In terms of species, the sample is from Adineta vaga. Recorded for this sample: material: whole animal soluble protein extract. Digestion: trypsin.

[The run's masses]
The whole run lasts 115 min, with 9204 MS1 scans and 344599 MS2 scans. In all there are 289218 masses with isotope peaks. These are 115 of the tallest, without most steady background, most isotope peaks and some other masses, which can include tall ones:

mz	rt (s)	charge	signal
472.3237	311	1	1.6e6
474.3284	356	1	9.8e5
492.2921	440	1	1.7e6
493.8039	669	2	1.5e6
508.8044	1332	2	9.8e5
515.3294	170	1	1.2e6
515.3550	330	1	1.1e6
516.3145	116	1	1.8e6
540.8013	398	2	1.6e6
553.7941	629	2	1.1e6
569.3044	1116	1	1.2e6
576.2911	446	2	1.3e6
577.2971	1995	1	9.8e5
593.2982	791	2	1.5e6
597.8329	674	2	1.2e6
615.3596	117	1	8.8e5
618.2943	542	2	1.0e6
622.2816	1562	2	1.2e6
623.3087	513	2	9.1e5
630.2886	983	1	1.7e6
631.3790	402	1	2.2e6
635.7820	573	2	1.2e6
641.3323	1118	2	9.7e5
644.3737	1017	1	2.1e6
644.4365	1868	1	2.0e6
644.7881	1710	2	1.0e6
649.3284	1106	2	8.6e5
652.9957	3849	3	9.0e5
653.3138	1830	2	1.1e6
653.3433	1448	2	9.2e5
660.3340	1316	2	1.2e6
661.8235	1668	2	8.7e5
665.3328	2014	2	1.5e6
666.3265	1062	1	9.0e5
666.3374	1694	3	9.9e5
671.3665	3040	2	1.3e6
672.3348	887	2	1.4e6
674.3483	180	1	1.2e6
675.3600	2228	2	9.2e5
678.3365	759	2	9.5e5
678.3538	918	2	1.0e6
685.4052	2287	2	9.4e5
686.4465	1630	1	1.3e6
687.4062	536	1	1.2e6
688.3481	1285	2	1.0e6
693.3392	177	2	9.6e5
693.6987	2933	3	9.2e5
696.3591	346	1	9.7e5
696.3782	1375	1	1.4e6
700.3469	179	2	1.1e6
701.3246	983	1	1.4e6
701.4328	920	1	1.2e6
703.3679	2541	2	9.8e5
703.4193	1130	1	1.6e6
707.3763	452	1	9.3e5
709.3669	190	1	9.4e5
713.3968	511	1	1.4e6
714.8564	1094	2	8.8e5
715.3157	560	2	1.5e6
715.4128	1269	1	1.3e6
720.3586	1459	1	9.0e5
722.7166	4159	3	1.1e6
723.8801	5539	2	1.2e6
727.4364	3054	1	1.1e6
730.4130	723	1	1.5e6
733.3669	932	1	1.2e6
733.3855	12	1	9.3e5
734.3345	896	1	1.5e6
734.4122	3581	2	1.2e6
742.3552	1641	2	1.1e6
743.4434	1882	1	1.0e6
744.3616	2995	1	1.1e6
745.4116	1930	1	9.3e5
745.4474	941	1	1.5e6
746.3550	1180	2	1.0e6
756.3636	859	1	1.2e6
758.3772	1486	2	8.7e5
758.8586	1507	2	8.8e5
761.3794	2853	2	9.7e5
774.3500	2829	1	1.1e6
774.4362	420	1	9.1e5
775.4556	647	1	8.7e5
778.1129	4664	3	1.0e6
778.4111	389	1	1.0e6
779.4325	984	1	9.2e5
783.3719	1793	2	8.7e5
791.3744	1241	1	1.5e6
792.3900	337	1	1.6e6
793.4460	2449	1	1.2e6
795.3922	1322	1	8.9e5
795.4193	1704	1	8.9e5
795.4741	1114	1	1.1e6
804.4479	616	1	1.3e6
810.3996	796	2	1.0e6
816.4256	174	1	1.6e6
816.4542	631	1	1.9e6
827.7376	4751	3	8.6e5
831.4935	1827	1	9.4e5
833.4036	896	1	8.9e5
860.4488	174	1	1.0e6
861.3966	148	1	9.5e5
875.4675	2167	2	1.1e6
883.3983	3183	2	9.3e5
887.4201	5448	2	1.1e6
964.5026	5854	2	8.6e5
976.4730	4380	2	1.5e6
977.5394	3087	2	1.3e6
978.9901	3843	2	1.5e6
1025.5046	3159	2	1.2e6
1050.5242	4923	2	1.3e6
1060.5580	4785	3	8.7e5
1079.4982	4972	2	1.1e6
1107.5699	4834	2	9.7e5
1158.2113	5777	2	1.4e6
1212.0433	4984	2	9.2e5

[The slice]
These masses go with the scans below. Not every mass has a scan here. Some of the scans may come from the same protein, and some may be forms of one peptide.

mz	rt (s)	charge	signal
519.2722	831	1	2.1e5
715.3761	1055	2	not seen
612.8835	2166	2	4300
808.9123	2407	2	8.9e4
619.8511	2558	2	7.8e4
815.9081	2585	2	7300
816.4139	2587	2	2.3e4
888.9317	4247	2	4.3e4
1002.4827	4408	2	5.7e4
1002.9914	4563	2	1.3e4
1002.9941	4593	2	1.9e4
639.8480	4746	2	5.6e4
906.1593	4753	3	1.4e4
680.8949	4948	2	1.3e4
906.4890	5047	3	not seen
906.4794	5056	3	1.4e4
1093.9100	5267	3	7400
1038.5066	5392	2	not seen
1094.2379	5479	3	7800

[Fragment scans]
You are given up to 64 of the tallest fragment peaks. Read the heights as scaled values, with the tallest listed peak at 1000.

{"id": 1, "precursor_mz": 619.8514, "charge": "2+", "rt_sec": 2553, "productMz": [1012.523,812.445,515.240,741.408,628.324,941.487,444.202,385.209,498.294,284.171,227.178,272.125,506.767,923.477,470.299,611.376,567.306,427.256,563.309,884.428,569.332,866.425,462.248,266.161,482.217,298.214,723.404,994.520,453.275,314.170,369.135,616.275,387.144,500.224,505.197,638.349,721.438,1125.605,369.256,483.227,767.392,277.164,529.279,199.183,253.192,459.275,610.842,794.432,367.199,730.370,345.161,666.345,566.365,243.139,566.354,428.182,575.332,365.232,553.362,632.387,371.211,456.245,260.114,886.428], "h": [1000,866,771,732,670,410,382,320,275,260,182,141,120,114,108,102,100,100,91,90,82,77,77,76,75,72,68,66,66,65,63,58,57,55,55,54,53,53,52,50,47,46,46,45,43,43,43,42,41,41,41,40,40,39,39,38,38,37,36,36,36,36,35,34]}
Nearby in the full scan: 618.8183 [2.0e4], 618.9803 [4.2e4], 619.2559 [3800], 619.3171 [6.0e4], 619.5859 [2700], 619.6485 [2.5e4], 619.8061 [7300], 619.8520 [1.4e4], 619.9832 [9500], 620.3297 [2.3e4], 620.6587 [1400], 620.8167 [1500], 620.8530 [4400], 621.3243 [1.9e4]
Assigned peaks:
ion	m/z
y2 +HK	284.17
y3 +C[Carbamidomethyl]	444.20
y4 +A	515.24
y5 +I	628.32
y6 +L	741.41
y6^2	371.21
y7 +A	812.45
y8 +E	941.49
y9 +A	1012.52
y9^2	506.77
y10 +L	1125.61
y10^2	563.31
b2 +LL	227.18
b3 +A	298.21
b4 +E	427.26
b5 +A	498.29
b6 +L	611.38
y2-H2O	266.16
y8-H2O	923.48
y9-H2O	994.52
a2	199.18
a5	470.30
p-H2O^2	610.84
internal AEA	272.13
internal LAE	314.17
internal IAC[Carbamidomethyl]	345.16
internal AC[Carbamidomethyl]H	369.14
internal LAEA	385.21
internal IAC[Carbamidomethyl]H	482.22
Peptide: LLAEALIAC[Carbamidomethyl]HK
Estimated confidence: confident
Not ruled out: nothing close

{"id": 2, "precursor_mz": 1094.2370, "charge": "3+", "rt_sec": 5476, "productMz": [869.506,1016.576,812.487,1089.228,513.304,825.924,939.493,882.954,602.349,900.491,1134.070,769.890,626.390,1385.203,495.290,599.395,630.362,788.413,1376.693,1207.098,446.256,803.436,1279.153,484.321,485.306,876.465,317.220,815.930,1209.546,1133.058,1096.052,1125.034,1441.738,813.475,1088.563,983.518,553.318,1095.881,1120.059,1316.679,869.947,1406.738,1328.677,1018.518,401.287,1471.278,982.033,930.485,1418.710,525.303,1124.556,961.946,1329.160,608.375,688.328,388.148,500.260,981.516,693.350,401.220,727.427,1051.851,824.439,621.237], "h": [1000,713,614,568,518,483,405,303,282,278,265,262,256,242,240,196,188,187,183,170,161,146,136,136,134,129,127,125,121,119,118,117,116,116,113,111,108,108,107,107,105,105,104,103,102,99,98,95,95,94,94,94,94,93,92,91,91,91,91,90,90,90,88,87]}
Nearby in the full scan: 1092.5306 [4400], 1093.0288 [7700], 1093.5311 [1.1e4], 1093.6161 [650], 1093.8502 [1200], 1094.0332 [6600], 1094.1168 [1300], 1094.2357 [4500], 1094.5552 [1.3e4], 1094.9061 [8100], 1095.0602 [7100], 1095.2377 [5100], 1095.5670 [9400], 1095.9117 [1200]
Assigned peaks:
ion	m/z
y3 +GLK	317.22
y4 +E	446.26
y6 +GV	602.35
y8 +PI	812.49
y9 +G	869.51
y10 +F	1016.58
y13 +DNA	1316.68
y16^2 +NLS	815.93
b5	513.30
b6 +I	626.39
b7 +T	727.43
b15^2	825.92
b16^2 +N	882.95
b17^2 +L	939.49
b21^2	1133.06
y14-H2O^2	693.35
b5-H2O	495.29
b6-H2O	608.38
b8-H2O	824.44
b17-H2O^2	930.49
b21-NH3^2	1124.56
a5	485.31
p-NH3^3	1088.56
internal SDNA	388.15
Peptide: LTQGLITN[Deamidated]GC[Carbamidomethyl]HIVEINLSDNAFGPIGVEGLK
Estimated confidence: leaning
Not ruled out: nothing close

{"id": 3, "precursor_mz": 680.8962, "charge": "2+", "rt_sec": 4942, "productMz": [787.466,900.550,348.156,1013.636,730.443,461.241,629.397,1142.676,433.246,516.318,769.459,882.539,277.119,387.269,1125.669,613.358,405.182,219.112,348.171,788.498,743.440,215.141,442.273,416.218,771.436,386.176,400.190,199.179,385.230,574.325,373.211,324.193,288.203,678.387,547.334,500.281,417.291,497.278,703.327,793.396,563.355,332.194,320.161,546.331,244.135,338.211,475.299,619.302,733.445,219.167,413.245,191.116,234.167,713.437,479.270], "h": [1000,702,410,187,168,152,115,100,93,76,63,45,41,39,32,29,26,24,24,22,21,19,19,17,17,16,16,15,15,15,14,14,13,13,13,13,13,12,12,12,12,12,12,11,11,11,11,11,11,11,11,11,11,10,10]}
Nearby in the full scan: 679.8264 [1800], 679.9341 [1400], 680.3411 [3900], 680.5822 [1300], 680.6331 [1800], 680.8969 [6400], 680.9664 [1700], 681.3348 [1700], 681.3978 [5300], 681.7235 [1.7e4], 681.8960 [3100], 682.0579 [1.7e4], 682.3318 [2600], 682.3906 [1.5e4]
Assigned peaks:
ion	m/z
y2 +IR	288.20
y3 +V	387.27
y4 +E	516.32
y5 +L	629.40
y6 +T	730.44
y7 +G	787.47
y8 +I	900.55
y9 +L	1013.64
y10 +E	1142.68
b2 +AF	219.11
b3 +E	348.16
b4 +L	461.24
b5 +I	574.33
y7-H2O	769.46
y7-H2O^2	385.23
y8-H2O	882.54
a2	191.12
a3	320.16
a4	433.25
a5	546.33
internal TL	215.14
internal FE	277.12
Peptide: AFELIGTLEVIR
Estimated confidence: leaning
Not ruled out: AFEIIGTLEVIR, doubtful

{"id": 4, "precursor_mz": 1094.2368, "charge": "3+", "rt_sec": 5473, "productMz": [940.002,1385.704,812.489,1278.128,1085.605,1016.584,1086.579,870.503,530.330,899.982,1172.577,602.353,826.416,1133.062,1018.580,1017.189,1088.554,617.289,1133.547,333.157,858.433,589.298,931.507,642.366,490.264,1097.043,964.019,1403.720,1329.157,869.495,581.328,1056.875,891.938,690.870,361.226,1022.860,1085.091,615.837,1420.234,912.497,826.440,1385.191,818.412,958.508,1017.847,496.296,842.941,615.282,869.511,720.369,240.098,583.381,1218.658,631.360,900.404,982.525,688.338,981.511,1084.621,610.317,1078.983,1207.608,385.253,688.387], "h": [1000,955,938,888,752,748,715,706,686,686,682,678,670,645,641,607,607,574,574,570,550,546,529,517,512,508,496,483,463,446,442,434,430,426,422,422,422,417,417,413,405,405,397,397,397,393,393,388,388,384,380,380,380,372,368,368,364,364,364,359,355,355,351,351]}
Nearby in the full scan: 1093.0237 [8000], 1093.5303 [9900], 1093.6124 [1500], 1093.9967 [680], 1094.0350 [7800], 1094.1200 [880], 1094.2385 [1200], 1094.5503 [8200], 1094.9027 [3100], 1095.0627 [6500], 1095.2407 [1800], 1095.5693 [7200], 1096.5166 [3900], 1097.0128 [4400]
Assigned peaks:
ion	m/z
y6	602.35
y8 +PI	812.49
y9 +G	869.51
y10 +F	1016.58
y14	1403.72
y29^3	1022.86
b21^2	1133.06
y14-H2O	1385.70
p-NH3^3	1088.55
Peptide: LTQGLITN[Deamidated]GC[Carbamidomethyl]HIVEINLSDNAFGPIGVEGLK
Estimated confidence: doubtful
Not ruled out: LTQGLITNGC[Carbamidomethyl]HIVEIN[Deamidated]LSDNAFGPIGVEGLK, doubtful

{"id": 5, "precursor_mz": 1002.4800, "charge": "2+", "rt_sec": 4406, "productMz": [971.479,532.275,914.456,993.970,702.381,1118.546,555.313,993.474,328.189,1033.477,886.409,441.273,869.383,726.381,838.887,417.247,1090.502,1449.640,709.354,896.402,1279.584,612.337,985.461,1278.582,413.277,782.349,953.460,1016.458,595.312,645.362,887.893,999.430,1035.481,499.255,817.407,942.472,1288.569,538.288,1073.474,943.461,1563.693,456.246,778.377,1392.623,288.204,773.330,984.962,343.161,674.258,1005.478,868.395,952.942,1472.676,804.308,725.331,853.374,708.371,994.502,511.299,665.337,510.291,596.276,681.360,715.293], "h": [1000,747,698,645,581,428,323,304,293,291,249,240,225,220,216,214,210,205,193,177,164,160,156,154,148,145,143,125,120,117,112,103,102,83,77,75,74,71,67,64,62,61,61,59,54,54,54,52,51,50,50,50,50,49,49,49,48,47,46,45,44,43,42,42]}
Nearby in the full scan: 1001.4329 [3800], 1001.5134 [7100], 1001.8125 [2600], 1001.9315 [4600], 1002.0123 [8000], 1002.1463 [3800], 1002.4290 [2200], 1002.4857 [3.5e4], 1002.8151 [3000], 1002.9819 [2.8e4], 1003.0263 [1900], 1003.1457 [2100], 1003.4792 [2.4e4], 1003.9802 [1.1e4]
Assigned peaks:
ion	m/z
y2 +IR	288.20
y3 +E	417.25
y4 +D	532.28
y5 +I	645.36
y6 +G	702.38
y7 +D	817.41
y8 +P	914.46
y9 +G	971.48
y10 +F	1118.55
y11 +C[Carbamidomethyl]	1278.58
y12 +N	1392.62
y13 +G	1449.64
y13^2	725.33
y14 +N	1563.69
y14^2	782.35
y15^2 +L	838.89
y16^2 +D	896.40
y17^2 +L	952.94
b3 +VLD	328.19
b4 +L	441.27
b5 +N	555.31
b6 +G	612.34
b7 +N	726.38
b8 +C[Carbamidomethyl]	886.41
b9 +F	1033.48
b10 +G	1090.50
b14	1472.68
y9-H2O	953.46
y14-H2O^2	773.33
y16-NH3^2	887.89
b5-NH3	538.29
b6-NH3	595.31
b7-H2O	708.37
b7-NH3	709.35
b8-H2O	868.40
b8-NH3	869.38
b9-NH3	1016.46
b10-NH3	1073.47
a4	413.28
a9	1005.48
p-H2O^2	993.47
p-NH3^2	993.97
internal DLN	343.16
internal LDLN	456.25
y11 isotope	1279.58
Peptide: VLDLNGNC[Carbamidomethyl]FGPDGIDEIR
Estimated confidence: confident
Not ruled out: nothing close

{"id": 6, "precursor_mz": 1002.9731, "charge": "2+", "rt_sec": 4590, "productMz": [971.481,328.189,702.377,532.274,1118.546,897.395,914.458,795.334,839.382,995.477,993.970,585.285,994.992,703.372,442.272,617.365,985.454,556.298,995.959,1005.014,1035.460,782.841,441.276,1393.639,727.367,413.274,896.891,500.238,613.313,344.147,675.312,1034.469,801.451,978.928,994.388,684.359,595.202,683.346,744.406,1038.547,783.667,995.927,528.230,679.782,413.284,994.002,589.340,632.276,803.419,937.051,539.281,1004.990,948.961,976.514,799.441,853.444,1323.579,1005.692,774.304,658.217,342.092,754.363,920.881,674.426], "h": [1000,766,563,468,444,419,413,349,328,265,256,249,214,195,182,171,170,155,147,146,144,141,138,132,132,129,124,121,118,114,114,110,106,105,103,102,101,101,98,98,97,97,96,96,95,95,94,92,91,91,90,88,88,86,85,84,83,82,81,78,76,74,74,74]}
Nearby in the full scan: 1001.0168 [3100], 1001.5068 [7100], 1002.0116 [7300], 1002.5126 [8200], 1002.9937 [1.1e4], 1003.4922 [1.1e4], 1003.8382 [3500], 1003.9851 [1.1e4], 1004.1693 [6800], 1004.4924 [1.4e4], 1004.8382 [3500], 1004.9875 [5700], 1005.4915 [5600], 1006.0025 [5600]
Compared with scan 5, this peptide measures about 0.99 Da heavier. Shared peaks include that scan's b3, b4, y4, y6, y8, y9 and y10. Moved by the same mass, divided by the ion's charge: that scan's b5 to 556.30, b6 to 613.31, b7 to 727.37, b9 to 1034.47, y14^2 to 782.84.
Assigned peaks:
ion	m/z
y4	532.27
y6 +GI	702.38
y8 +PD	914.46
y9 +G	971.48
y10 +F	1118.55
y14^2	782.84
y15^2 +L	839.38
y16^2 +D	896.89
b3 +VLD	328.19
b4 +L	441.28
b5 +N[Deamidated]	556.30
b6 +G	613.31
b7 +N	727.37
b9 +C[Carbamidomethyl]F	1034.47
y6-H2O	684.36
b5-NH3	539.28
a4	413.27
p-H2O^2	993.97
internal DLN[Deamidated]	344.15
Peptide: VLDLN[Deamidated]GNC[Carbamidomethyl]FGPDGIDEIR
Estimated confidence: confident
Not ruled out: nothing close

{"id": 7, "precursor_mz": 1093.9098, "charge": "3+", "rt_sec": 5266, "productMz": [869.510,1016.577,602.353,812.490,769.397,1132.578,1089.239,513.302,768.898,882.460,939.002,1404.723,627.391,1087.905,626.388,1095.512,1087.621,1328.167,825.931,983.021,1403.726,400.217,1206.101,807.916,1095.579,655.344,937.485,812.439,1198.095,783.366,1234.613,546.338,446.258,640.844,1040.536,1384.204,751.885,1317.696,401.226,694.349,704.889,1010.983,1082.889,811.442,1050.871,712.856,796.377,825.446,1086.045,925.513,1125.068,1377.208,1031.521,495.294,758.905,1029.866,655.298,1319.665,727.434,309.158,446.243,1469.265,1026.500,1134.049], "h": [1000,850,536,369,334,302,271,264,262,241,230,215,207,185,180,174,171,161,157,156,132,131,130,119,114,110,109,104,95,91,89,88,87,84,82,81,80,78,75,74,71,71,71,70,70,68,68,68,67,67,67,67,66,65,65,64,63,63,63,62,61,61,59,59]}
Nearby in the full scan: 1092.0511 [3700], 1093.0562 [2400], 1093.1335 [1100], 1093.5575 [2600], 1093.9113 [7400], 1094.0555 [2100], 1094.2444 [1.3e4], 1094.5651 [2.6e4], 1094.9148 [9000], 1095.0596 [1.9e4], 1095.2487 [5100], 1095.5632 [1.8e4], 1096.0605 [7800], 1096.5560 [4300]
Assigned peaks:
ion	m/z
y4	446.26
y6 +GV	602.35
y8 +PI	812.49
y9 +G	869.51
y10 +F	1016.58
y11 +A	1087.62
y14 +SDN	1403.73
y15^2 +L	758.91
y26^2	1384.20
y28^2 +GL	1469.27
b4	400.22
b5 +L	513.30
b6 +I	626.39
b7 +T	727.43
b14^2	768.90
b15^2 +I	825.45
b16^2 +N	882.46
b17^2 +L	939.00
b21^2	1132.58
b22^2 +F	1206.10
b23^2 +G	1234.61
b5-H2O	495.29
b10-H2O	1040.54
b19-NH3^2	1031.52
p-H2O^3	1087.91
b14^2 isotope	769.40
y14 isotope	1404.72
Peptide: LTQGLITNGC[Carbamidomethyl]HIVEINLSDNAFGPIGVEGLK
Estimated confidence: confident
Not ruled out: nothing close

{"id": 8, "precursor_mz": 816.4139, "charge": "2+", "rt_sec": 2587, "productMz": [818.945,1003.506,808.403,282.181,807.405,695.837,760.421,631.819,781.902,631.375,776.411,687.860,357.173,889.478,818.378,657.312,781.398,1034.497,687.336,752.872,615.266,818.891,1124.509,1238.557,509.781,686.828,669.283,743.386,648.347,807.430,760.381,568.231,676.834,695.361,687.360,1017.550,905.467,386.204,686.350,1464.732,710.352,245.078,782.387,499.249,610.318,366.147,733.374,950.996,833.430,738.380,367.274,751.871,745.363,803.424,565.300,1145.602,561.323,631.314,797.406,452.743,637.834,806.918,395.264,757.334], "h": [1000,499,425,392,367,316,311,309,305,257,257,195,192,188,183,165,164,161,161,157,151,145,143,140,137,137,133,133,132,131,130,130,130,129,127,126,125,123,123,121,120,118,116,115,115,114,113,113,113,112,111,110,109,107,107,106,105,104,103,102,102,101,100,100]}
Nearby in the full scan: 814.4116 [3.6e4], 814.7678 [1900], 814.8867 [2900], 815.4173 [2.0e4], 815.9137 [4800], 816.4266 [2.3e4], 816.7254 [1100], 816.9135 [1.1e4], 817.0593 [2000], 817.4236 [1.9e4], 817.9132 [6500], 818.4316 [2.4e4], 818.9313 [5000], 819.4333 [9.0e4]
Assigned peaks:
ion	m/z
y7	631.38
y8 +E	760.42
y9 +E	889.48
y10 +N	1003.51
y8-NH3	743.39
y14-NH3^2	686.35
b6-H2O	610.32
b11-H2O	1124.51
p-H2O^2	806.92
p-NH3^2	807.41
Peptide: LEGNTINEEAATAIGK picked at isotope +1
Estimated confidence: tentative
Not ruled out: LEGN[Deamidated]TINEEAATAIGK, doubtful

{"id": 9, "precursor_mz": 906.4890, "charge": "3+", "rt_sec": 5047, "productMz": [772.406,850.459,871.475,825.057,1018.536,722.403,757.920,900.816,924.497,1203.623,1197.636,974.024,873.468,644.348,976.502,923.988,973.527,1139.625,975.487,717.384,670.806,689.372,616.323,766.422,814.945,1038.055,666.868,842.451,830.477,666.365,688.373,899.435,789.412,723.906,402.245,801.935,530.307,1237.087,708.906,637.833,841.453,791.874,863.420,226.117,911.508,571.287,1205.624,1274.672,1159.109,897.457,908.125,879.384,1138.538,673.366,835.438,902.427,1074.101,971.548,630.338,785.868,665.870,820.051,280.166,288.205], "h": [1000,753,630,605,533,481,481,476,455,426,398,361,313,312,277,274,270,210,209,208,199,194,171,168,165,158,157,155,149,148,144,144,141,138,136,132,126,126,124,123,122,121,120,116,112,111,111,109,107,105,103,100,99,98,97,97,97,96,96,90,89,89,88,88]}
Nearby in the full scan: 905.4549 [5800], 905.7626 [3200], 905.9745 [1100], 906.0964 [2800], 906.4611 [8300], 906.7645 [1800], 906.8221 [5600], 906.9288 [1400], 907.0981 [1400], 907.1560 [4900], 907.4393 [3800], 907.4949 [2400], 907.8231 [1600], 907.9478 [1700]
Assigned peaks:
ion	m/z
y2 +LR	288.21
y3 +N	402.25
y4 +Q	530.31
y5 +N	644.35
y6 +Q	772.41
y7 +V	871.48
y8 +F	1018.54
y10 +NA	1203.62
y11 +A	1274.67
y11^2	637.83
y21^2	1139.63
y24^3 +PQN[Deamidated]	873.47
b7	766.42
b12^2	630.34
b14^2 +AL	722.40
b15^2 +A	757.92
b16^2 +N	814.95
b17^2 +A	850.46
b18^2 +F	923.99
b19^2 +V	973.53
y15-NH3^2	842.45
b17-H2O^2	841.45
p-NH3^3	900.82
internal PQ	226.12
b18^2 isotope	924.50
b19^2 isotope	974.02
Peptide: VPQN[Deamidated]GIRPPGIEALANAFVQNQNLR
Estimated confidence: fairly confident
Not ruled out: VPQ[Deamidated]NGIRPPGIEALANAFVQNQNLR, doubtful

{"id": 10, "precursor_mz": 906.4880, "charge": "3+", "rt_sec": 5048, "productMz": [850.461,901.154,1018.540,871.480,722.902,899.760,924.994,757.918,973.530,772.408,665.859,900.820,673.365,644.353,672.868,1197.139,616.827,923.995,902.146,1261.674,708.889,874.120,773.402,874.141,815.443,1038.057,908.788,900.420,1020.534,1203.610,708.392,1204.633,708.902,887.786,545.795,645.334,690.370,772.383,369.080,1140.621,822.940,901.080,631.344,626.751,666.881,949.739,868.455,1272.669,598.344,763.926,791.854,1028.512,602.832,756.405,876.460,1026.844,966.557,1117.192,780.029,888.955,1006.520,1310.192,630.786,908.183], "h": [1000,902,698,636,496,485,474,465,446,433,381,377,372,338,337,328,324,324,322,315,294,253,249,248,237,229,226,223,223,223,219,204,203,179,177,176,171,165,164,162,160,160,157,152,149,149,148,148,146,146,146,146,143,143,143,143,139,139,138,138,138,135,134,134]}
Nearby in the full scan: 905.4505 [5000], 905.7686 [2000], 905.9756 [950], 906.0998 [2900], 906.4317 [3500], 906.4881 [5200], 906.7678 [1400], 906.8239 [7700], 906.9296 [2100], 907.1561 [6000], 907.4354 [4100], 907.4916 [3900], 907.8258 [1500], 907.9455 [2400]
The same precursor as scan 9 and at about the same time. The peaks in common include scan 9's b17^2, b18^2, b19^2, y5, y6, y7, y8 and y10.
Assigned peaks:
ion	m/z
y5	644.35
y6 +Q	772.41
y7 +V	871.48
y8 +F	1018.54
y10 +NA	1203.61
y22^2	1197.14
b13^2	665.86
b15^2 +LA	757.92
b17^2 +NA	850.46
b18^2 +F	924.00
b19^2 +V	973.53
p-NH3^3	900.82
p-NH3^3 isotope	901.15
Peptide: VPQN[Deamidated]GIRPPGIEALANAFVQNQNLR
Estimated confidence: leaning
Not ruled out: nothing close

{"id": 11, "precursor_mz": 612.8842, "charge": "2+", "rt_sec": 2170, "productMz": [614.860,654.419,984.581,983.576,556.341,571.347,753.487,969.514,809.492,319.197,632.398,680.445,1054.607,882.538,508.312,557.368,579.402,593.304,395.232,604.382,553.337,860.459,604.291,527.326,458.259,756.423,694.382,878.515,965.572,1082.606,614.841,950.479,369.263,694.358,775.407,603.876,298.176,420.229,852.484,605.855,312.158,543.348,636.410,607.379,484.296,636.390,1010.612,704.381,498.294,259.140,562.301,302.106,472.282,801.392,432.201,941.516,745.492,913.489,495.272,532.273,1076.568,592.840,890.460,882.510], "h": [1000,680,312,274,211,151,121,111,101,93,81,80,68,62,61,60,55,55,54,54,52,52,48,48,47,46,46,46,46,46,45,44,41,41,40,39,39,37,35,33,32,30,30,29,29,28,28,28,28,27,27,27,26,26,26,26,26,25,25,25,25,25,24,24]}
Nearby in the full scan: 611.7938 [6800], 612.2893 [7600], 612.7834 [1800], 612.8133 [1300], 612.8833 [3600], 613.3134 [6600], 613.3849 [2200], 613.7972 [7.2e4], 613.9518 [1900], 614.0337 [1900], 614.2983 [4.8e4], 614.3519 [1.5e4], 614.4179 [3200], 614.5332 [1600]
Assigned peaks:
ion	m/z
y5	557.37
y6 +P	654.42
y7 +V	753.49
y8 +E	882.54
y9 +T	983.58
y10^2 +K	556.34
b4	472.28
b5 +V	571.35
b8 +PPS	852.48
b9 +L	965.57
y6-H2O	636.41
y6-NH3^2	319.20
b5-H2O	553.34
a5	543.35
p-H2O^2	603.88
internal PSL	298.18
internal PPSL	395.23
internal KTEV	458.26
internal PPSLI	508.31
p-H2O^2 isotope	604.38
y9 isotope	984.58
Peptide: LKTEVPPSLIK
Estimated confidence: confident
Not ruled out: nothing close

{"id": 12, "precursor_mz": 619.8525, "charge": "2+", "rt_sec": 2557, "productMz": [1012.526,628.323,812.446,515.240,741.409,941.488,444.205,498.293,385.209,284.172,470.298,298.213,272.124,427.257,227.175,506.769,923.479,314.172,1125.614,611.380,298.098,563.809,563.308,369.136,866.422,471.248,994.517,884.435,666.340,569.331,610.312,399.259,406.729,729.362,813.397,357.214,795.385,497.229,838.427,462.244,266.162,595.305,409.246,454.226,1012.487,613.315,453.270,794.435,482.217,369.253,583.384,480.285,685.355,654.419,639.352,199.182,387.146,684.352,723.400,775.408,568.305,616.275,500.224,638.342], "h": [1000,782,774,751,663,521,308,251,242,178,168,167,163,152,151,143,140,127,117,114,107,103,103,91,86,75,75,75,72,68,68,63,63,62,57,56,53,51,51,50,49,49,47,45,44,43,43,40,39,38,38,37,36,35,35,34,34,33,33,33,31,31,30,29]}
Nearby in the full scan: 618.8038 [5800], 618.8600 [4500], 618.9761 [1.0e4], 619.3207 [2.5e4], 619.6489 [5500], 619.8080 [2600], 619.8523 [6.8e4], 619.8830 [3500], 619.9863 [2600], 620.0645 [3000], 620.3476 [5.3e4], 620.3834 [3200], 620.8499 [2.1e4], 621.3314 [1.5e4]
The same precursor as scan 1 and at about the same time. Shared peaks include scan 1's y5, y6, y7, y8, y9, y9^2, y10 and y10^2.
Assigned peaks:
ion	m/z
y2 +HK	284.17
y3 +C[Carbamidomethyl]	444.21
y4 +A	515.24
y5 +I	628.32
y6 +L	741.41
y7 +A	812.45
y7^2	406.73
y8 +E	941.49
y8^2	471.25
y9 +A	1012.53
y9^2	506.77
y10 +L	1125.61
y10^2	563.31
b2 +LL	227.18
b3 +A	298.21
b4 +E	427.26
b5 +A	498.29
b6 +L	611.38
y2-H2O	266.16
y4-H2O	497.23
y8-H2O	923.48
y8-H2O^2	462.24
y9-H2O	994.52
b4-H2O	409.25
b5-H2O	480.29
a2	199.18
a4	399.26
a5	470.30
a6	583.38
internal AEA	272.12
internal C[Carbamidomethyl]H	298.10
internal LAE	314.17
internal AC[Carbamidomethyl]H	369.14
internal ALIA	369.25
internal LAEA	385.21
internal IAC[Carbamidomethyl]H	482.22
y10^2 isotope	563.81
Peptide: LLAEALIAC[Carbamidomethyl]HK
Estimated confidence: confident
Not ruled out: nothing close

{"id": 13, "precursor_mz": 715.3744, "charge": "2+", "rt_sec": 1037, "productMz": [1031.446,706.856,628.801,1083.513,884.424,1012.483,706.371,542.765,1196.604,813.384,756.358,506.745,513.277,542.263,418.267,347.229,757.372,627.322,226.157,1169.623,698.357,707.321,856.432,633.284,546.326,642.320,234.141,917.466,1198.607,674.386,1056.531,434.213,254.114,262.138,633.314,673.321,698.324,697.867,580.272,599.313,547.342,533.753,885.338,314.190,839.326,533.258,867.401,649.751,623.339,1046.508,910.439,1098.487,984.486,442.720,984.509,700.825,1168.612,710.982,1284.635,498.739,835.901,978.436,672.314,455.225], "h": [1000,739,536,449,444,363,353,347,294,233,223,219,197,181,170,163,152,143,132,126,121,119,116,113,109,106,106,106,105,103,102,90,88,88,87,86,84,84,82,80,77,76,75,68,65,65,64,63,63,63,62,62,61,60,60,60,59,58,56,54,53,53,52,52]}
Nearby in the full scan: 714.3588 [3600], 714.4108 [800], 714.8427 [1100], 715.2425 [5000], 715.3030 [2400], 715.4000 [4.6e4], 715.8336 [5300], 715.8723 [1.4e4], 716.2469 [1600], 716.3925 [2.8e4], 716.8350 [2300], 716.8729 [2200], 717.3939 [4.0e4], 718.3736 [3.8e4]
Assigned peaks:
ion	m/z
y3 +LSK	347.23
y4 +A	418.27
y5 +Q	546.33
y7 +GA	674.39
y9 +NE	917.47
y10 +E	1046.51
b4	513.28
b5 +N	627.32
b6 +E	756.36
b7 +G	813.38
b8 +A	884.42
b8^2	442.72
b9 +Q	1012.48
b9^2	506.75
b10 +A	1083.51
b10^2	542.26
b11 +L	1196.60
b12^2 +S	642.32
b8-NH3	867.40
b10-H2O^2	533.26
b10-NH3^2	533.75
b12-H2O^2	633.31
a8	856.43
a9	984.49
a11	1168.61
p-H2O^2	706.37
p-NH3^2	706.86
Peptide: NRLENEGAQALSK
Estimated confidence: confident
Not ruled out: nothing close

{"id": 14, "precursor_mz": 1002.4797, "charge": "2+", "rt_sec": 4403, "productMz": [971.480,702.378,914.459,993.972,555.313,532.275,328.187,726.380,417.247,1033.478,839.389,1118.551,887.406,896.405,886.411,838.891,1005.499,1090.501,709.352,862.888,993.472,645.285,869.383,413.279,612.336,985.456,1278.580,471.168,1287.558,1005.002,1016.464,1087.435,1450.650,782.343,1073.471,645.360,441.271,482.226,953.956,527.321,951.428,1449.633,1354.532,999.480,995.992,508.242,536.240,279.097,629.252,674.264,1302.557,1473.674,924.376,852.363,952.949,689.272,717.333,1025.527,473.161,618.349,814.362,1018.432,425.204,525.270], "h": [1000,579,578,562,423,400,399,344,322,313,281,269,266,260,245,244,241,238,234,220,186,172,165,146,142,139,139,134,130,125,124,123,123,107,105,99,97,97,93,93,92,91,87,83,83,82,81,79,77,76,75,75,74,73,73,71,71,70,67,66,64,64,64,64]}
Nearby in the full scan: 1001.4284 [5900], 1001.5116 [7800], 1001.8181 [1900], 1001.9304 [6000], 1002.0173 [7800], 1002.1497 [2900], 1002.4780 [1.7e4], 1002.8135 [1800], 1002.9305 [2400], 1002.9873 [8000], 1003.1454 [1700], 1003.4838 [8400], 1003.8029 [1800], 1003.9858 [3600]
Same precursor as scan 5 and at about the same time. Shared peaks include that scan's y9, y10, y11, y13, y14^2, y15^2, y16^2 and y17^2.
Assigned peaks:
ion	m/z
y3 +EIR	417.25
y4 +D	532.28
y5 +I	645.36
y6 +G	702.38
y8 +PD	914.46
y9 +G	971.48
y10 +F	1118.55
y11 +C[Carbamidomethyl]	1278.58
y13 +GN	1449.63
y14^2 +N	782.34
y15^2 +L	838.89
y16^2 +D	896.41
y17^2 +L	952.95
b3 +VLD	328.19
b4 +L	441.27
b5 +N	555.31
b6 +G	612.34
b7 +N	726.38
b8 +C[Carbamidomethyl]	886.41
b9 +F	1033.48
b10 +G	1090.50
y16-H2O^2	887.41
b7-NH3	709.35
b8-NH3	869.38
b10-NH3	1073.47
a4	413.28
a5	527.32
p-H2O^2	993.47
p-NH3^2	993.97
y15^2 isotope	839.39
Peptide: VLDLNGNC[Carbamidomethyl]FGPDGIDEIR
Estimated confidence: confident
Not ruled out: nothing close

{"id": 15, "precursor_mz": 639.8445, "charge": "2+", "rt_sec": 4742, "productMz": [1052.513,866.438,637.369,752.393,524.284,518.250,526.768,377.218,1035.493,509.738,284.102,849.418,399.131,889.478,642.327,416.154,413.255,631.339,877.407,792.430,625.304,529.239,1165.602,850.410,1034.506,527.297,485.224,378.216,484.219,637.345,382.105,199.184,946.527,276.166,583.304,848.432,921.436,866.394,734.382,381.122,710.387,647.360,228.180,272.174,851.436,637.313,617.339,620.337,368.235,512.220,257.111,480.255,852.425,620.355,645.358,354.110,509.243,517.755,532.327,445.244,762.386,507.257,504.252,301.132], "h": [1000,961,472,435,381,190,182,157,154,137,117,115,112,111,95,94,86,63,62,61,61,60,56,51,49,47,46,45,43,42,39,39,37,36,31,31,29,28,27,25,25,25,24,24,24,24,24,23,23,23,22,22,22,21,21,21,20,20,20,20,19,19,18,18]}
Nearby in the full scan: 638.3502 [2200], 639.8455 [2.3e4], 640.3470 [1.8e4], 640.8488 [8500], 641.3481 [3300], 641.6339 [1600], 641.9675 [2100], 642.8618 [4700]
Assigned peaks:
ion	m/z
y2 +TR	276.17
y3 +T	377.22
y4 +F	524.28
y5 +L	637.37
y6 +D	752.39
y7 +N	866.44
y8 +W	1052.51
y8^2	526.77
y9 +I	1165.60
y9^2	583.30
b3 +LIW	413.26
b4 +N	527.30
b5 +D	642.33
y4-NH3	507.26
y5-NH3	620.34
y6-H2O	734.38
y7-H2O	848.43
y7-NH3	849.42
y8-H2O	1034.51
y8-NH3	1035.49
y8-H2O^2	517.76
y8-NH3^2	518.25
b5-NH3	625.30
a2	199.18
p-NH3^2	631.34
internal WN	301.13
internal IWND	529.24
Peptide: LIWNDLFTTR
Estimated confidence: confident
Not ruled out: nothing close

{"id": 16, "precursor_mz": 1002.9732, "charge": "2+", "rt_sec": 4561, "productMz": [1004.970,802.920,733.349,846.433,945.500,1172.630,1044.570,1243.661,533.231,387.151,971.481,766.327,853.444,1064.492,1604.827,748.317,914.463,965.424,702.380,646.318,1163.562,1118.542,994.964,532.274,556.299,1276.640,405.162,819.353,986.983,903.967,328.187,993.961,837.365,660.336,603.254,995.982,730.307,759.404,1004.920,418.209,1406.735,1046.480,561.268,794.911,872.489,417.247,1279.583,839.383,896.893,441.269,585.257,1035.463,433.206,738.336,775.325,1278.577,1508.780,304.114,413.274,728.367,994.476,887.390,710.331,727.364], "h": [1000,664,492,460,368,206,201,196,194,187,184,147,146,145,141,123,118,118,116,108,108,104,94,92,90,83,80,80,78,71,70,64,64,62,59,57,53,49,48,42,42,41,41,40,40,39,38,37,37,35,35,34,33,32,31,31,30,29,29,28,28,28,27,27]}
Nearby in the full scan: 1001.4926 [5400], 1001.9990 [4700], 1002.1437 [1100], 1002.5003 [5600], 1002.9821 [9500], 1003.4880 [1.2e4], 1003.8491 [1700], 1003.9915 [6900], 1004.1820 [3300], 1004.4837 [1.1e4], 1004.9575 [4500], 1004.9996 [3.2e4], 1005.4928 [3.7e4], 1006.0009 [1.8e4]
The same precursor as scan 6 and at about the same time. Shared peaks include that scan's b7, y4, y6, y8, y9, y10, y15^2 and y16^2.
Assigned peaks:
ion	m/z
y3 +EIR	417.25
y4 +D	532.27
y6 +GI	702.38
y8 +PD	914.46
y9 +G	971.48
y10 +F	1118.54
y11 +C[Carbamidomethyl]	1278.58
y15^2	839.38
y16^2 +D	896.89
b3 +VLD	328.19
b4 +L	441.27
b5 +N[Deamidated]	556.30
b7 +GN	727.36
b8 +C[Carbamidomethyl]	887.39
b7-NH3	710.33
a4	413.27
p-H2O^2	993.96
y11 isotope	1279.58
Peptide: VLDLN[Deamidated]GNC[Carbamidomethyl]FGPDGIDEIR
Estimated confidence: fairly confident
Not ruled out: nothing close

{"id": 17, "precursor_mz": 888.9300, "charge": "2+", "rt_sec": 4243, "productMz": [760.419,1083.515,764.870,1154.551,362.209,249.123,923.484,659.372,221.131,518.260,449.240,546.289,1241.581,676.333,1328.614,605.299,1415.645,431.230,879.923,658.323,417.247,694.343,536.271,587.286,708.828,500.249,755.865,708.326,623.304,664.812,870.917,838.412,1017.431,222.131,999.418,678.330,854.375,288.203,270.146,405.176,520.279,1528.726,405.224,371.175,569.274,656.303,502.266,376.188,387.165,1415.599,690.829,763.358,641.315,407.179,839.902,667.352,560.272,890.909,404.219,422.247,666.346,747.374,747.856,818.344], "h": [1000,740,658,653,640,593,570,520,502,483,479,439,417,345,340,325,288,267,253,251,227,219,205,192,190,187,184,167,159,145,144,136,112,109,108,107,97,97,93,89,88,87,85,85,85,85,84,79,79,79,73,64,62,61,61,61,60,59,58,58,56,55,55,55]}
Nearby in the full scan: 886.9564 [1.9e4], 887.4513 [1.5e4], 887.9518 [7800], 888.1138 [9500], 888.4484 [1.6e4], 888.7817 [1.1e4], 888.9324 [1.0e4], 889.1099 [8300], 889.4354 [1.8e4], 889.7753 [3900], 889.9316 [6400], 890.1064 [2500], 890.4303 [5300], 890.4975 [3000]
Assigned peaks:
ion	m/z
y2 +LR	288.20
y3 +E	417.25
y4 +E	546.29
y5 +L	659.37
y6 +T	760.42
y7 +Y	923.48
y8 +C[Carbamidomethyl]	1083.52
y9 +A	1154.55
y10 +S	1241.58
y11 +S	1328.61
y11^2	664.81
y12 +S	1415.65
y12^2	708.33
y13 +L	1528.73
y13^2	764.87
b2 +TF	249.12
b3 +L	362.21
b4 +S	449.24
b5 +S	536.27
b6 +S	623.30
b7 +A	694.34
b8 +C[Carbamidomethyl]	854.38
b9 +Y	1017.43
y11-NH3^2	656.30
y13-H2O^2	755.87
b4-H2O	431.23
b5-H2O	518.26
b6-H2O	605.30
b7-H2O	676.33
b9-H2O	999.42
a2	221.13
a7	666.35
p-H2O^2	879.92
y12^2 isotope	708.83
Peptide: TFLSSSAC[Carbamidomethyl]YTLEELR
Estimated confidence: leaning
Not ruled out: TFLSSSAC[Carbamidomethyl]YTLEEIR, doubtful

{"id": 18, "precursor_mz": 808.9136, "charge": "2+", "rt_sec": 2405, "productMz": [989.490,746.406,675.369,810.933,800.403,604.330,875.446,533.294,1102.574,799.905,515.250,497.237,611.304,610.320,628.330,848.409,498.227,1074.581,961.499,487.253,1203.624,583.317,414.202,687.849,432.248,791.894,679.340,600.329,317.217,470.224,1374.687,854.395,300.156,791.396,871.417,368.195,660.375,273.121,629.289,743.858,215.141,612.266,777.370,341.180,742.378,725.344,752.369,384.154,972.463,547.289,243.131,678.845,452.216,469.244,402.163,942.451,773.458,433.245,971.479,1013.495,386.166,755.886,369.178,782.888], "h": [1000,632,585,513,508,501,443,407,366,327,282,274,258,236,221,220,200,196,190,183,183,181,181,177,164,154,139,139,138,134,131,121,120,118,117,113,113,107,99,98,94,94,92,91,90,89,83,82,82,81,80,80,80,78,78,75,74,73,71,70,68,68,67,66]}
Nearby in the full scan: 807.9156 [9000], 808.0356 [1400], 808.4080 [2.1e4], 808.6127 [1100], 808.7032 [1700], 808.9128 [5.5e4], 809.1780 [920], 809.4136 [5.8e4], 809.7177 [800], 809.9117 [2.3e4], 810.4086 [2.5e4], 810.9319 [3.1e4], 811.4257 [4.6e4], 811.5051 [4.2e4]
Assigned peaks:
ion	m/z
y3 +IGK	317.22
y8	746.41
y9 +E	875.45
y10 +N	989.49
y11 +I	1102.57
y12 +T	1203.62
y14 +GN	1374.69
y14^2	687.85
y15^2 +E	752.37
b2 +LE	243.13
b3 +G	300.16
b4 +N	414.20
b5 +T	515.25
b6 +I	628.33
b7 +N	742.38
b8 +E	871.42
y10-H2O	971.48
y10-NH3	972.46
y14-H2O^2	678.85
y14-NH3^2	679.34
y15-NH3^2	743.86
b5-H2O	497.24
b6-H2O	610.32
b6-NH3	611.30
b7-NH3	725.34
b8-NH3	854.40
a2	215.14
a5	487.25
p-H2O^2	799.91
p-NH3^2	800.40
internal GNT	273.12
internal EGNT	402.16
Peptide: LEGNTINEDAATAIGK
Estimated confidence: fairly confident
Not ruled out: LEGNTINEADATAIGK, doubtful

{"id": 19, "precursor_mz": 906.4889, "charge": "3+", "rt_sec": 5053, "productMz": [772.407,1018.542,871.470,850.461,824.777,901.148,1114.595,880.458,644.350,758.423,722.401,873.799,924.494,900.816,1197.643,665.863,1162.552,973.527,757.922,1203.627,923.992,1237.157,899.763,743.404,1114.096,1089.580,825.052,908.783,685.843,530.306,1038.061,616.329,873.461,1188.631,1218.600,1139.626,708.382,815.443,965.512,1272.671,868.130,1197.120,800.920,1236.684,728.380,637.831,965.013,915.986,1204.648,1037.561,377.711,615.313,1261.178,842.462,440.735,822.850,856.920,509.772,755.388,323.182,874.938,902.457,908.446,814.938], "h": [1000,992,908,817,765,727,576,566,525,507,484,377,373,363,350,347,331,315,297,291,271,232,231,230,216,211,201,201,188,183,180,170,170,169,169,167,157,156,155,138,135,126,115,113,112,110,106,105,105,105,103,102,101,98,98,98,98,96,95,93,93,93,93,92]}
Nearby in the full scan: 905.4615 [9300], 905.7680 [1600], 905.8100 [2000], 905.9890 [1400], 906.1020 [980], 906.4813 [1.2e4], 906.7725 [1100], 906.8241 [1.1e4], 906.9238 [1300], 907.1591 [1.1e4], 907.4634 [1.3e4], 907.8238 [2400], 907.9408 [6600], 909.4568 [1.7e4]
The same precursor as scan 9 and at about the same time. Recurring here: scan 9's y5, y6, y7, y8, y10, y11^2, y21^2 and y24^3.
Assigned peaks:
ion	m/z
y4	530.31
y5 +N	644.35
y6 +Q	772.41
y7 +V	871.47
y8 +F	1018.54
y8^2	509.77
y9 +A	1089.58
y10 +N	1203.63
y11^2 +A	637.83
y21^2	1139.63
y22^2 +N[Deamidated]	1197.12
y23^2 +Q	1261.18
y24^3 +P	873.46
b13^2	665.86
b14^2 +L	722.40
b15^2 +A	757.92
b16^2 +N	814.94
b17^2 +A	850.46
b18^2 +F	923.99
b19^2 +V	973.53
b20^2 +Q	1037.56
y6-NH3	755.39
y22-NH3^2	1188.63
b19-NH3^2	965.01
p-NH3^3	900.82
b15^2 isotope	758.42
b16^2 isotope	815.44
y24^3 isotope	873.80
p-NH3^3 isotope	901.15
b18^2 isotope	924.49
b19-NH3^2 isotope	965.51
b20^2 isotope	1038.06
Peptide: VPQN[Deamidated]GIRPPGIEALANAFVQNQNLR
Estimated confidence: fairly confident
Not ruled out: nothing close

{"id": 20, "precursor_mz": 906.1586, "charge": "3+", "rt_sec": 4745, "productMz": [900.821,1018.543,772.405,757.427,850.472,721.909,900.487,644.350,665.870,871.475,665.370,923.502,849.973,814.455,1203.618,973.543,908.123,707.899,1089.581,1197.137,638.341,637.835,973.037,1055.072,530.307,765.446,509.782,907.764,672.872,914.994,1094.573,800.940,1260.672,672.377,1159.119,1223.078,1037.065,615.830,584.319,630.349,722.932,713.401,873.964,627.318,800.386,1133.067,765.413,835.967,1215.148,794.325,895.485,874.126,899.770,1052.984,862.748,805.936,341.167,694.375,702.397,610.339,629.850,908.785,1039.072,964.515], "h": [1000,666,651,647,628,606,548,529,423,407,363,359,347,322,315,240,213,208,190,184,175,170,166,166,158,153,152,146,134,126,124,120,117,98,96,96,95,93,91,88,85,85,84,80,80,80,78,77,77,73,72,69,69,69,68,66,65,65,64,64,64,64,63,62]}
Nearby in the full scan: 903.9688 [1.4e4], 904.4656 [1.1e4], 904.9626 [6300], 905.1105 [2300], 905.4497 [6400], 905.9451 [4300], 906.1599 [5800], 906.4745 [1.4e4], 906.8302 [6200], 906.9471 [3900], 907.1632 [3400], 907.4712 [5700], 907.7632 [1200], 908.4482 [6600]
Relative to scan 19, this peptide measures about 0.99 Da lighter. Shared peaks include that scan's y5, y6, y7, y8, y8^2, y9, y10 and y11^2. Shifted by that mass, divided by the ion's charge: that scan's b13^2 to 665.37, b14^2 to 721.91, b15^2 to 757.43, b16^2 to 814.46, b17^2 to 849.97.
Assigned peaks:
ion	m/z
y4	530.31
y5 +N	644.35
y6 +Q	772.41
y7 +V	871.48
y8 +F	1018.54
y8^2	509.78
y9 +A	1089.58
y10 +N	1203.62
y11^2 +A	637.84
y12^2 +L	694.38
y23^2	1260.67
b7	765.45
b12^2	629.85
b13^2 +A	665.37
b14^2 +L	721.91
b15^2 +A	757.43
b16^2 +N	814.46
b17^2 +A	849.97
b18^2 +F	923.50
b19^2 +V	973.04
b20^2 +Q	1037.07
b23^2 +NQN	1215.15
y5-NH3	627.32
b14-NH3^2	713.40
b16-NH3^2	805.94
b18-NH3^2	914.99
b19-NH3^2	964.52
p-NH3^3	900.49
b12^2 isotope	630.35
y11^2 isotope	638.34
b13^2 isotope	665.87
b17^2 isotope	850.47
p-NH3^3 isotope	900.82
b19^2 isotope	973.54
Peptide: VPQNGIRPPGIEALANAFVQNQNLR
Estimated confidence: confident
Not ruled out: nothing close

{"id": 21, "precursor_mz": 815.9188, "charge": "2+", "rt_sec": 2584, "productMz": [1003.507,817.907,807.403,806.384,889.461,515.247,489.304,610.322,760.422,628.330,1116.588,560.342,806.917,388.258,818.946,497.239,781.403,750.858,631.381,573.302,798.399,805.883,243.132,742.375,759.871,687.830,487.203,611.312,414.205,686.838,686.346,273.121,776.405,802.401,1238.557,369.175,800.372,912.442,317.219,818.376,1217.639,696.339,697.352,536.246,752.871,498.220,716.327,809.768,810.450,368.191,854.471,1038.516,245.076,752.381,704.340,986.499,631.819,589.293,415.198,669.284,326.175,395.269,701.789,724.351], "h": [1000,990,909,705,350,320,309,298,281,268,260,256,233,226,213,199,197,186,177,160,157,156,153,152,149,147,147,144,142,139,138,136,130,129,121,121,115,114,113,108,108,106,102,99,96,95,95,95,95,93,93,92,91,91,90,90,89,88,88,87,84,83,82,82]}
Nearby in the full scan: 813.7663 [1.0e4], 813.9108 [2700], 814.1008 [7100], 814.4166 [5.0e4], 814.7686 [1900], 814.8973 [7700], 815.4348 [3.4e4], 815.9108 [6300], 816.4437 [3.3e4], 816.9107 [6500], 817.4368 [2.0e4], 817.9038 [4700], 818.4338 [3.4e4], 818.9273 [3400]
Assigned peaks:
ion	m/z
y3 +IGK	317.22
y4 +A	388.26
y5 +T	489.30
y6 +A	560.34
y7 +A	631.38
y8 +E	760.42
y9 +E	889.46
y10 +N	1003.51
y11 +I	1116.59
y12 +T	1217.64
b2 +LE	243.13
b5 +GNT	515.25
b6 +I	628.33
b7 +N	742.38
y14-NH3^2	686.35
y15-NH3^2	750.86
b5-H2O	497.24
b5-NH3	498.22
b6-H2O	610.32
p-H2O^2	806.92
p-NH3^2	807.40
internal GNT	273.12
Peptide: LEGNTINEEAATAIGK
Estimated confidence: confident
Not ruled out: nothing close

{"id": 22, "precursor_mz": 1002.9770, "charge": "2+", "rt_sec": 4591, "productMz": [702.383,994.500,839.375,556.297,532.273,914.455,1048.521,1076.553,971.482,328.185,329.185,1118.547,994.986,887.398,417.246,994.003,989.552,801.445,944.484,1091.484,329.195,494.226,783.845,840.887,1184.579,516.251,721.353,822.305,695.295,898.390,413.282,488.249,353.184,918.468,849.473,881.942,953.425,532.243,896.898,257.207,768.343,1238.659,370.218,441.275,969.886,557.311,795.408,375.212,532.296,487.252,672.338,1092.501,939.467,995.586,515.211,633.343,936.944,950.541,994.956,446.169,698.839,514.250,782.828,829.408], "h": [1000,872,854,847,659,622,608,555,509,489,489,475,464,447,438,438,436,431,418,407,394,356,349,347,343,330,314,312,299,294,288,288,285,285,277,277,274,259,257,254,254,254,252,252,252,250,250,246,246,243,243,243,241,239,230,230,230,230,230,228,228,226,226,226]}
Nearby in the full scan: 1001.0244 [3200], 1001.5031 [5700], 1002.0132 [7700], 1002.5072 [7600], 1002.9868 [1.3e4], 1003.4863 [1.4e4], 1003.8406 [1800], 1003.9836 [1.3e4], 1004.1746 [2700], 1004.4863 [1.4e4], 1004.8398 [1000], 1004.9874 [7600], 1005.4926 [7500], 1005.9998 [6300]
Same precursor as scan 16. Shared peaks include scan 16's y3, y4, y6, y8, y9, y10, y15^2 and y16^2.
Assigned peaks:
ion	m/z
y3 +EIR	417.25
y4 +D	532.27
y6 +GI	702.38
y8 +PD	914.46
y9 +G	971.48
y10 +F	1118.55
y14^2	782.83
y15^2 +L	839.38
y16^2 +D	896.90
y17^2 +L	953.43
b3 +VLD	328.19
b4 +L	441.28
b5 +N[Deamidated]	556.30
b8 +GNC[Carbamidomethyl]	887.40
b10 +FG	1091.48
Peptide: VLDLN[Deamidated]GNC[Carbamidomethyl]FGPDGIDEIR
Estimated confidence: fairly confident
Not ruled out: nothing close

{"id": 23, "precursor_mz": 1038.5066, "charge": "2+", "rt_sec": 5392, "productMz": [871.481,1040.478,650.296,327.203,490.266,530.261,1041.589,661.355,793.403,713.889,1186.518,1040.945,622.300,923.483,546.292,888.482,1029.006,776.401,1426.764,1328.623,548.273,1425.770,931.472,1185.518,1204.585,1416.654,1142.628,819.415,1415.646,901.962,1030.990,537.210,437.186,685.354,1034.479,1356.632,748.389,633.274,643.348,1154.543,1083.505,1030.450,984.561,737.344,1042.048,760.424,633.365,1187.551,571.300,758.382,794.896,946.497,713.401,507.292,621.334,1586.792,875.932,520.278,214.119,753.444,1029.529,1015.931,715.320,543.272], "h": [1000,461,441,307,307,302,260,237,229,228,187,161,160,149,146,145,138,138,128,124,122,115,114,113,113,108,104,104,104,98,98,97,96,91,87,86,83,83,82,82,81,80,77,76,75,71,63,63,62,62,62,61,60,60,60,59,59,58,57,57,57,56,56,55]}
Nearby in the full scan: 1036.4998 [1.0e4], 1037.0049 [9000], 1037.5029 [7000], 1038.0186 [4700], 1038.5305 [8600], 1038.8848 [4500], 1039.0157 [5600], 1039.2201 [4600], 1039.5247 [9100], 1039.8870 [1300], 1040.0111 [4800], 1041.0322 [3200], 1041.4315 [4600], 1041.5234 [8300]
Assigned peaks:
ion	m/z
y4	546.29
y6 +TL	760.42
y7 +Y	923.48
y8 +C[Carbamidomethyl]	1083.51
y9 +A	1154.54
y11 +SS	1328.62
y12 +S	1415.65
b5	548.27
b6 +L	661.36
b7 +S	748.39
b5-H2O	530.26
b6-H2O	643.35
a5	520.28
a6	633.37
y12 isotope	1416.65
Peptide: GLETFLSSSAC[Carbamidomethyl]YTLEEIR
Estimated confidence: tentative
Not ruled out: GLETFLSSSAC[Carbamidomethyl]YTLEELR, tentative

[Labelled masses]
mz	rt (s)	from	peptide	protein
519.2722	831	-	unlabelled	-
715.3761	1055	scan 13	NRLENEGAQALSK	Ran GTPase-activating protein 1 (A0A814ZA89)
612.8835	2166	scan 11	LKTEVPPSLIK	Ran GTPase-activating protein 1 (A0A814ZA89)
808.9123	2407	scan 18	LEGNTINEDAATAIGK	Ran GTPase-activating protein 1 (A0A814ZA89)
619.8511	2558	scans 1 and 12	LLAEALIAC[Carbamidomethyl]HK	a variant or close relative of Ran GTPase-activating protein 1 (A0A814ZA89)
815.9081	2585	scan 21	LEGNTINEEAATAIGK	a variant or close relative of Ran GTPase-activating protein 1 (A0A814ZA89)
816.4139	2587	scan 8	LEGNTINEEAATAIGK picked at isotope +1 (uncertain)	a variant or close relative of Ran GTPase-activating protein 1 (A0A814ZA89), if the peptide is right
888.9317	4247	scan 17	TFLSSSAC[Carbamidomethyl]YTLEELR (I or L uncertain)	Ran GTPase-activating protein 1 (A0A814ZA89)
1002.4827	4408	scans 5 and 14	VLDLNGNC[Carbamidomethyl]FGPDGIDEIR	Ran GTPase-activating protein 1 (A0A814ZA89)
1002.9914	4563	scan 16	VLDLN[Deamidated]GNC[Carbamidomethyl]FGPDGIDEIR	Ran GTPase-activating protein 1 (A0A814ZA89)
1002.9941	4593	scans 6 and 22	VLDLN[Deamidated]GNC[Carbamidomethyl]FGPDGIDEIR	Ran GTPase-activating protein 1 (A0A814ZA89)
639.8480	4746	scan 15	LIWNDLFTTR	Ran GTPase-activating protein 1 (A0A814ZA89)
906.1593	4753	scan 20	VPQNGIRPPGIEALANAFVQNQNLR	a variant or close relative of Ran GTPase-activating protein 1 (A0A814ZA89)
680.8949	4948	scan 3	AFELIGTLEVIR (I or L uncertain)	Ran GTPase-activating protein 1 (A0A814ZA89)
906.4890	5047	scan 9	VPQN[Deamidated]GIRPPGIEALANAFVQNQNLR (site uncertain)	a variant or close relative of Ran GTPase-activating protein 1 (A0A814ZA89)
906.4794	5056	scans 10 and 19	VPQN[Deamidated]GIRPPGIEALANAFVQNQNLR	a variant or close relative of Ran GTPase-activating protein 1 (A0A814ZA89)
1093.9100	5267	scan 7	LTQGLITNGC[Carbamidomethyl]HIVEINLSDNAFGPIGVEGLK	Ran GTPase-activating protein 1 (A0A814ZA89)
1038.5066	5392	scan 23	GLETFLSSSAC[Carbamidomethyl]YTLEEIR (I or L uncertain)	a variant or close relative of Ran GTPase-activating protein 1 (A0A814ZA89)
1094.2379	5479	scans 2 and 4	LTQGLITN[Deamidated]GC[Carbamidomethyl]HIVEINLSDNAFGPIGVEGLK (uncertain)	Ran GTPase-activating protein 1 (A0A814ZA89), if the peptide is right

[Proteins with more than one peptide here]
- Scans 1, 3, 5, 6, 7, 9, 11, 12, 13, 14, 15, 16, 17, 18, 19, 20, 21, 22 and 23: 12 peptides of Ran GTPase-activating protein 1 (EDS130_LOCUS13909, A0A814ZA89, Adineta ricciae) or of its close relatives. Scans 2, 4, 8 and 10 may belong here too.